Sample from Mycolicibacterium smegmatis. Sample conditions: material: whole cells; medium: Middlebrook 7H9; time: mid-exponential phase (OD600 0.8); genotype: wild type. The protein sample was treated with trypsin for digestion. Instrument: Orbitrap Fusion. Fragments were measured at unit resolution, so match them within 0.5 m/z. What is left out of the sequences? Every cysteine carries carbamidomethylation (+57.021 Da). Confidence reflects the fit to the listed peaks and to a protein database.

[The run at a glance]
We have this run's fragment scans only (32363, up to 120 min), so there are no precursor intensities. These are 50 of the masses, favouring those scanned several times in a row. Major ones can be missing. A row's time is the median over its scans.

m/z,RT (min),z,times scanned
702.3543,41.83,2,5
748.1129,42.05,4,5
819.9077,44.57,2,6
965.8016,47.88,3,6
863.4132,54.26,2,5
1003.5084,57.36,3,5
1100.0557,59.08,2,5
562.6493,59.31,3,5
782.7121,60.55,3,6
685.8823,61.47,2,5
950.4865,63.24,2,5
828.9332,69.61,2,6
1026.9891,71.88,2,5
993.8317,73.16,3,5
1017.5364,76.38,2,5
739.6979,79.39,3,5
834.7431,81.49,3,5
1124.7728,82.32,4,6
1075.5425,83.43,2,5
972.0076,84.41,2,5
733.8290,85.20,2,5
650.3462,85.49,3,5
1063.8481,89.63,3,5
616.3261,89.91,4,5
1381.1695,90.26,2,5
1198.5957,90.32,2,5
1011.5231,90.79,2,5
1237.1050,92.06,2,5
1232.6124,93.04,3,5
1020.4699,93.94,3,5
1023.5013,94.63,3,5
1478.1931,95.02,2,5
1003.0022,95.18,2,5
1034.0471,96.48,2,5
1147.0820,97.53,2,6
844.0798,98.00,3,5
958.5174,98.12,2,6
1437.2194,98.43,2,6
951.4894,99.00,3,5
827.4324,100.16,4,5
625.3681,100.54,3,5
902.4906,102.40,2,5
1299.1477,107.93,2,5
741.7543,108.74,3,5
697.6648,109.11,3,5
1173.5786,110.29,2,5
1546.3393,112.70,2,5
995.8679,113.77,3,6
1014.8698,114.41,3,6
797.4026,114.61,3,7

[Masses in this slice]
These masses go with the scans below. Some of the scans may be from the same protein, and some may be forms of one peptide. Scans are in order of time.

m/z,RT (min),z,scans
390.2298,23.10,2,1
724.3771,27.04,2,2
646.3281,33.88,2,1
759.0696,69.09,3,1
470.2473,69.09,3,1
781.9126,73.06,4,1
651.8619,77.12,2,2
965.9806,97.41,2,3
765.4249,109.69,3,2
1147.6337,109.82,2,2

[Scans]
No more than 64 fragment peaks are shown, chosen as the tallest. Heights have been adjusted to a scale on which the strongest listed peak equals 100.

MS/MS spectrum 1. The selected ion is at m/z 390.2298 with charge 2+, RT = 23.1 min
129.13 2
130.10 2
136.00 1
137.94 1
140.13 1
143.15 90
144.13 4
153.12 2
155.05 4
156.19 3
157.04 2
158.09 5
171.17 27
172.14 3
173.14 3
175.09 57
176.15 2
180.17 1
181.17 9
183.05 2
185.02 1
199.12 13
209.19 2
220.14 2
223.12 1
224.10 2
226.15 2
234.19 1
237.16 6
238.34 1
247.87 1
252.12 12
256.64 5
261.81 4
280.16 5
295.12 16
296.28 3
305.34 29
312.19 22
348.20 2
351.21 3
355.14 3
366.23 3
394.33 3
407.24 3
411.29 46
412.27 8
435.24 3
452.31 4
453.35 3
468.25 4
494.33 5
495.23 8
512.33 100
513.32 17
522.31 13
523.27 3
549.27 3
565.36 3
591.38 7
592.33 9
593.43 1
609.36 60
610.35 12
Putative peptide: GLPTVHR
How sure: confident, 99%
Fragment matches: 175.09 = y1, 312.19 = y2, 411.29 = y3, 512.33 = y4, 609.36 = y5, 305.34 = y5(2+), 171.17 = b2, 468.25 = b5, 158.09 = y1-NH3, 295.12 = y2-NH3, 394.33 = y3-NH3, 494.33 = y4-H2O, 591.38 = y5-H2O, 592.33 = y5-NH3, 351.21 = b4-H2O, 143.15 = a2, 412.27 = y3 13C, 513.32 = y4 13C, 593.43 = y5-NH3 13C, 610.35 = y5 13C

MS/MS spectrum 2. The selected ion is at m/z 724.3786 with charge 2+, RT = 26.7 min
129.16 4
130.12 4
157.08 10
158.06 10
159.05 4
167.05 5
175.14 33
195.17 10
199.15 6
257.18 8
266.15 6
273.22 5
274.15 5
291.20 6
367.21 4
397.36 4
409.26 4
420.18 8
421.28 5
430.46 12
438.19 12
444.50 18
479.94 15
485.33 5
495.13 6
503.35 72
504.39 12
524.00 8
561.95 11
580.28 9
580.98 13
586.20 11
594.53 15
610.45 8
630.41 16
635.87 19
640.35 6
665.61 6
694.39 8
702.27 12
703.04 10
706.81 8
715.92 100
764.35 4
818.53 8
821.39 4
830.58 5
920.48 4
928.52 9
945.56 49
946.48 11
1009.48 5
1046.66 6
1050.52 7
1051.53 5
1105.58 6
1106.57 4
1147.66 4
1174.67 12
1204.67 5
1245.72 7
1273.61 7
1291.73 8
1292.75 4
Putative peptide: RSVGTELSDTQVR
How sure: confident, 99%
Fragment matches: 175.14 = y1, 503.35 = y4, 818.53 = y7, 1105.58 = y10, 1204.67 = y11, 1291.73 = y12, 630.41 = b6, 830.58 = b8, 945.56 = b9, 1046.66 = b10, 524.00 = b10(2+), 1174.67 = b11, 257.18 = y2-NH3, 485.33 = y4-H2O, 928.52 = b9-NH3, 129.16 = a1, 1245.72 = a12, 504.39 = y4 13C, 946.48 = b9 13C, 1106.57 = y10 13C, 1292.75 = y12 13C

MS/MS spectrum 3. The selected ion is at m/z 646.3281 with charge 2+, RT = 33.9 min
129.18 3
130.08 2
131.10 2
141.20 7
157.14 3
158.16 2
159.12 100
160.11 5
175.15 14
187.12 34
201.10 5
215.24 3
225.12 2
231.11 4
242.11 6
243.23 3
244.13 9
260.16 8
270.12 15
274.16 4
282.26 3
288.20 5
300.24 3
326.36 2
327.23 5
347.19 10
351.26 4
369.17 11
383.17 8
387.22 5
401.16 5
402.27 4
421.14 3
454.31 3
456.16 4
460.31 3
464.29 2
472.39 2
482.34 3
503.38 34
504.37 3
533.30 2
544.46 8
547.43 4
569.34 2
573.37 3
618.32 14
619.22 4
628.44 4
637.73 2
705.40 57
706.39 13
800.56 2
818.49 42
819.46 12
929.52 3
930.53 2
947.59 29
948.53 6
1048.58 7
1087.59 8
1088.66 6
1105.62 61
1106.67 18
Compared with scan 2, the neutral mass is about 156.10 Da lighter. Shared peaks include that scan's y1, y4, y7 and y10. Shifted by that mass: that scan's y11 to 1048.58 (y9 here).
Putative peptide: SVGTELSDTQVR
How sure: confident, 99%
Fragment matches: 175.15 = y1, 274.16 = y2, 402.27 = y3, 503.38 = y4, 618.32 = y5, 705.40 = y6, 818.49 = y7, 947.59 = y8, 1048.58 = y9, 1105.62 = y10, 187.12 = b2, 244.13 = b3, 157.14 = y1-H2O, 800.56 = y7-H2O, 929.52 = y8-H2O, 1087.59 = y10-H2O, 544.46 = y10-H2O(2+), 327.23 = b4-H2O, 456.16 = b5-H2O, 569.34 = b6-H2O, 159.12 = a2, 504.37 = y4 13C, 619.22 = y5 13C, 706.39 = y6 13C, 819.46 = y7 13C, 948.53 = y8 13C, 1106.67 = y10 13C

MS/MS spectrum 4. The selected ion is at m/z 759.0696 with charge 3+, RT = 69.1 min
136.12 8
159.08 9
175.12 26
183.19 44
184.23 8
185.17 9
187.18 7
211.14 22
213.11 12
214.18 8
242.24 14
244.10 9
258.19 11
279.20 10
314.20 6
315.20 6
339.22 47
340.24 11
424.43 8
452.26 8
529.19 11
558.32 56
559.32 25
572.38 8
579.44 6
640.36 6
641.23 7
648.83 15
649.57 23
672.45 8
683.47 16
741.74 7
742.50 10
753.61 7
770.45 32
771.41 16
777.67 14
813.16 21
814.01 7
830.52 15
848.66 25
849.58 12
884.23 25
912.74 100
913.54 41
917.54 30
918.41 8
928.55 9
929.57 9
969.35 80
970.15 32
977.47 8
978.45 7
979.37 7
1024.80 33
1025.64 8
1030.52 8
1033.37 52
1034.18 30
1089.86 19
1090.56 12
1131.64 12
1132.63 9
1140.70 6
Putative peptide: PLQLGAAAAADRPDVQELFHR
How sure: confident, 99%
Fragment matches: 175.12 = y1, 572.38 = y4, 928.55 = y7, 1140.70 = y9, 648.83 = y10(2+), 741.74 = y12(2+), 777.67 = y13(2+), 813.16 = y14(2+), 848.66 = y15(2+), 884.23 = y16(2+), 912.74 = y17(2+), 969.35 = y18(2+), 1033.37 = y19(2+), 1089.86 = y20(2+), 211.14 = b2, 339.22 = b3, 452.26 = b4, 183.19 = a2

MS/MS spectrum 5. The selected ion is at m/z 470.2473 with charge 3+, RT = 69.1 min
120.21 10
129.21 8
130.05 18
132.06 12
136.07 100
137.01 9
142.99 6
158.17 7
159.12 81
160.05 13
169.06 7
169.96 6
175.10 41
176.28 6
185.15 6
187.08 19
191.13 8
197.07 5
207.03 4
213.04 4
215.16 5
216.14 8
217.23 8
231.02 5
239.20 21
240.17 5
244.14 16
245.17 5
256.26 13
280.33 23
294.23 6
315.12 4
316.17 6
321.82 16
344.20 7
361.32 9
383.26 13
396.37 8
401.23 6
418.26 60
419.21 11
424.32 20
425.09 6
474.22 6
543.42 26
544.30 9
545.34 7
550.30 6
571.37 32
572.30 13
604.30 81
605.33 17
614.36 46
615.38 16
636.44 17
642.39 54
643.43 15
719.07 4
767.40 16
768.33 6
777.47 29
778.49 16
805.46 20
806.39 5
Putative peptide: VRPAFAYWGWR
How sure: confident, 99%
Fragment matches: 175.10 = y1, 361.32 = y2, 418.26 = y3, 604.30 = y4, 767.40 = y5, 256.26 = b2, 424.32 = b4, 571.37 = b5, 642.39 = b6, 321.82 = b6(2+), 805.46 = b7, 158.17 = y1-NH3, 344.20 = y2-NH3, 401.23 = y3-NH3, 239.20 = b2-NH3, 120.21 = immonium F, 136.07 = immonium Y, 159.12 = immonium W, 419.21 = y3 13C, 572.30 = b5 13C, 605.33 = y4 13C, 643.43 = b6 13C, 768.33 = y5 13C, 806.39 = b7 13C

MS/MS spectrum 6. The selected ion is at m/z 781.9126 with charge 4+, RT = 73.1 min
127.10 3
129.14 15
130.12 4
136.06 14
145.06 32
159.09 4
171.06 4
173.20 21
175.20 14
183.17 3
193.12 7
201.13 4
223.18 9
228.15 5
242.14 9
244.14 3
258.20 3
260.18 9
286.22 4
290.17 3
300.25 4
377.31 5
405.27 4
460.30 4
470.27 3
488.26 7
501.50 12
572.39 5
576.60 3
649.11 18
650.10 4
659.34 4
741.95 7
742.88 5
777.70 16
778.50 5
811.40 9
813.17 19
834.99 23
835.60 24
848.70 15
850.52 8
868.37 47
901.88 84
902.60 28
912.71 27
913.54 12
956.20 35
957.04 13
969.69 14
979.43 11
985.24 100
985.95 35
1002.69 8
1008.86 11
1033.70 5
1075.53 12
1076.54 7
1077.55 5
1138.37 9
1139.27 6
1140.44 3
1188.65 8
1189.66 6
Against scan 4, the neutral mass is about 849.43 Da heavier. Recurring here: scan 4's y1, y4, y10(2+) and y17(2+). Shifted by that mass: scan 4's b3 to 1188.65 (b11 here).
Putative peptide: TASYTVARPLQLGAAAAADRPDVQELFHR
How sure: confident, 99%
Fragment matches: 175.20 = y1, 572.39 = y4, 649.11 = y10(2+), 912.71 = y17(2+), 1138.37 = y21(2+), 834.99 = y23(3+), 901.88 = y25(3+), 956.20 = y26(3+), 985.24 = y27(3+), 1008.86 = y28(3+), 173.20 = b2, 260.18 = b3, 850.52 = b8, 1188.65 = b11, 242.14 = b3-H2O, 405.27 = b4-H2O, 145.06 = a2, 811.40 = y6-H2O or y22(3+), 813.17 = y14(2+) or b17-H2O(2+), 848.70 = y15(2+) or b18-H2O(2+), 136.06 = immonium Y, 1189.66 = b11 13C

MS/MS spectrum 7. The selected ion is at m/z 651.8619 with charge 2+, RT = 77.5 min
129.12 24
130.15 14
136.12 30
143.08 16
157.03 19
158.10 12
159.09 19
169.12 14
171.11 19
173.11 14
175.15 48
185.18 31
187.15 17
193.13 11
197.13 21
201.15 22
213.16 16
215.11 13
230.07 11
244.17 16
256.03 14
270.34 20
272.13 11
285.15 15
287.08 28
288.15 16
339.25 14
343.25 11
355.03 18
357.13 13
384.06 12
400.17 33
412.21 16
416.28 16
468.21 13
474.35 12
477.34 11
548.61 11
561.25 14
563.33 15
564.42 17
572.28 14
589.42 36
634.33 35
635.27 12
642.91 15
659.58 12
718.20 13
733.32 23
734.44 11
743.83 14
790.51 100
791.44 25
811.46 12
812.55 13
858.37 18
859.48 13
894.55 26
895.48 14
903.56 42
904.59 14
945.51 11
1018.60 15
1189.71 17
Putative peptide: IGNDLGVAFQLR
How sure: confident, 99%
Fragment matches: 175.15 = y1, 416.28 = y3, 563.33 = y4, 634.33 = y5, 733.32 = y6, 790.51 = y7, 903.56 = y8, 1018.60 = y9, 1189.71 = y11, 171.11 = b2, 285.15 = b3, 400.17 = b4, 157.03 = y1-H2O, 143.08 = a2, 642.91 = precursor-H2O(2+), 635.27 = y5 13C, 734.44 = y6 13C, 791.44 = y7 13C, 904.59 = y8 13C

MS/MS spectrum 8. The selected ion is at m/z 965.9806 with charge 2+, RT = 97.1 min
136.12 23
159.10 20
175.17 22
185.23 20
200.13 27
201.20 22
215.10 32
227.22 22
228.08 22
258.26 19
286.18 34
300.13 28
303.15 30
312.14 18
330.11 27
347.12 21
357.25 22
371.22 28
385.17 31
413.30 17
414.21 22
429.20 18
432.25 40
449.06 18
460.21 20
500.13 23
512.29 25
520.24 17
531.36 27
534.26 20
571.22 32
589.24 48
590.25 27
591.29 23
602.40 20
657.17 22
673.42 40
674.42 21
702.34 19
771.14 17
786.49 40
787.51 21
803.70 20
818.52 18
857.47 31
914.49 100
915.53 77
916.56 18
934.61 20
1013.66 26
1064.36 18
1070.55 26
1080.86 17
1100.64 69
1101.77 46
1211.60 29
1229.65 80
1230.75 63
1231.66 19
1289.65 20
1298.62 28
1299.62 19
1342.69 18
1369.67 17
Putative peptide: ELCDAIESVGALAAVEQR
How sure: confident, 99%
Fragment matches: 175.17 = y1, 303.15 = y2, 432.25 = y3, 531.36 = y4, 602.40 = y5, 673.42 = y6, 786.49 = y7, 857.47 = y8, 914.49 = y9, 1013.66 = y10, 1100.64 = y11, 1229.65 = y12, 1342.69 = y13, 589.24 = b5, 702.34 = b6, 286.18 = y2-NH3, 414.21 = y3-H2O, 385.17 = b3-H2O, 500.13 = b4-H2O, 571.22 = b5-H2O, 215.10 = a2, 674.42 = y6 13C, 787.51 = y7 13C, 1101.77 = y11 13C, 1230.75 = y12 13C

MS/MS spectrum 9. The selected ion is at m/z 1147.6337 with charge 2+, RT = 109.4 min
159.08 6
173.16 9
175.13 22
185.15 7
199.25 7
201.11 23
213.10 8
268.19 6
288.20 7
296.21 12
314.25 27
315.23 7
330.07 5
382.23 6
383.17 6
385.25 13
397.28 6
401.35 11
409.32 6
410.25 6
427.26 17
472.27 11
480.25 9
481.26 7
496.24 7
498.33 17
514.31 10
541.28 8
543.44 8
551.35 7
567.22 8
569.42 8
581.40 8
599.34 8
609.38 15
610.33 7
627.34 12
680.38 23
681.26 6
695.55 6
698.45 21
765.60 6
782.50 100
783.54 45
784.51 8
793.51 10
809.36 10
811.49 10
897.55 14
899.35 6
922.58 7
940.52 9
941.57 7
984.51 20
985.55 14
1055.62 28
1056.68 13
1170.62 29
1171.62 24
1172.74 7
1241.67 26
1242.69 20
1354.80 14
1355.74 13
Putative peptide: TVLLAEALELADASDPAAAALLR
How sure: confident, 99%
Fragment matches: 175.13 = y1, 288.20 = y2, 401.35 = y3, 472.27 = y4, 543.44 = y5, 782.50 = y8, 897.55 = y9, 984.51 = y10, 1055.62 = y11, 1170.62 = y12, 1241.67 = y13, 1354.80 = y14, 201.11 = b2, 314.25 = b3, 427.26 = b4, 498.33 = b5, 627.34 = b6, 698.45 = b7, 811.49 = b8, 940.52 = b9, 765.60 = y8-NH3, 296.21 = b3-H2O, 409.32 = b4-H2O, 410.25 = b4-NH3, 480.25 = b5-H2O, 609.38 = b6-H2O, 680.38 = b7-H2O, 793.51 = b8-H2O, 922.58 = b9-H2O, 173.16 = a2, 599.34 = a6, 681.26 = b7-H2O 13C, 783.54 = y8 13C, 985.55 = y10 13C, 1056.68 = y11 13C, 1171.62 = y12 13C, 1242.69 = y13 13C, 1355.74 = y14 13C

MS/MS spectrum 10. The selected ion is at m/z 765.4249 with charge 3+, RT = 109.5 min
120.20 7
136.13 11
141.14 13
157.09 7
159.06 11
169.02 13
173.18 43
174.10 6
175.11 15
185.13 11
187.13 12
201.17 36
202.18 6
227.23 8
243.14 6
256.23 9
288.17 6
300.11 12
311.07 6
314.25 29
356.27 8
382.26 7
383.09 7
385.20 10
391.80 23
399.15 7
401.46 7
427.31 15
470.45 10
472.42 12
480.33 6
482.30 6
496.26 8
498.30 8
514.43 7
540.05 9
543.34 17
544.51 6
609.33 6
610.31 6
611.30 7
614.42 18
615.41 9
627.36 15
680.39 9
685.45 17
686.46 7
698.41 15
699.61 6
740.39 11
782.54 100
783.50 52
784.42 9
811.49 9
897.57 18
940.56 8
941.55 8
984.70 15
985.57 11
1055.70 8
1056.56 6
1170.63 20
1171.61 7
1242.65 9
Same neutral mass as scan 9, in a different charge state and at about the same time. Shared peaks include that scan's y2, y4, y5, y8, y9, y10, y11 and y12.
Putative peptide: TVLLAEALELADASDPAAAALLR
How sure: confident, 99%
Fragment matches: 175.11 = y1, 288.17 = y2, 472.42 = y4, 543.34 = y5, 614.42 = y6, 685.45 = y7, 782.54 = y8, 391.80 = y8(2+), 897.57 = y9, 984.70 = y10, 1055.70 = y11, 1170.63 = y12, 201.17 = b2, 314.25 = b3, 427.31 = b4, 498.30 = b5, 627.36 = b6, 698.41 = b7, 811.49 = b8, 940.56 = b9, 157.09 = y1-H2O, 480.33 = b5-H2O, 609.33 = b6-H2O, 680.39 = b7-H2O, 611.30 = b12-H2O(2+), 173.18 = a2, 544.51 = y5 13C, 615.41 = y6 13C, 686.46 = y7 13C, 783.50 = y8 13C, 985.57 = y10 13C, 1056.56 = y11 13C, 1171.61 = y12 13C

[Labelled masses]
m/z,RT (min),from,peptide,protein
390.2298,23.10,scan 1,GLPTVHR,Polyprenyl synthetase (A0R029)
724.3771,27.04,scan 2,RSVGTELSDTQVR,Polyprenyl synthetase (A0R029)
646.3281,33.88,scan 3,SVGTELSDTQVR,Polyprenyl synthetase (A0R029)
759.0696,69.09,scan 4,PLQLGAAAAADRPDVQELFHR,Polyprenyl synthetase (A0R029)
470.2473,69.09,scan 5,VRPAFAYWGWR,Polyprenyl synthetase (A0R029)
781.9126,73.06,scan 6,TASYTVARPLQLGAAAAADRPDVQELFHR,Polyprenyl synthetase (A0R029)
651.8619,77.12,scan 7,IGNDLGVAFQLR,Polyprenyl synthetase (A0R029)
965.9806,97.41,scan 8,ELCDAIESVGALAAVEQR,Polyprenyl synthetase (A0R029)
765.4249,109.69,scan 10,TVLLAEALELADASDPAAAALLR,Polyprenyl synthetase (A0R029)
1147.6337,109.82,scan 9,TVLLAEALELADASDPAAAALLR,Polyprenyl synthetase (A0R029)

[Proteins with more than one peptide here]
- Scans 1, 2, 3, 4, 5, 6, 7, 8, 9 and 10: 9 peptides of Polyprenyl synthetase (MSMEG_4240, A0R029). These scans cover residues 55-65, 108-114, 205-245 and 272-325 of its 362 residues.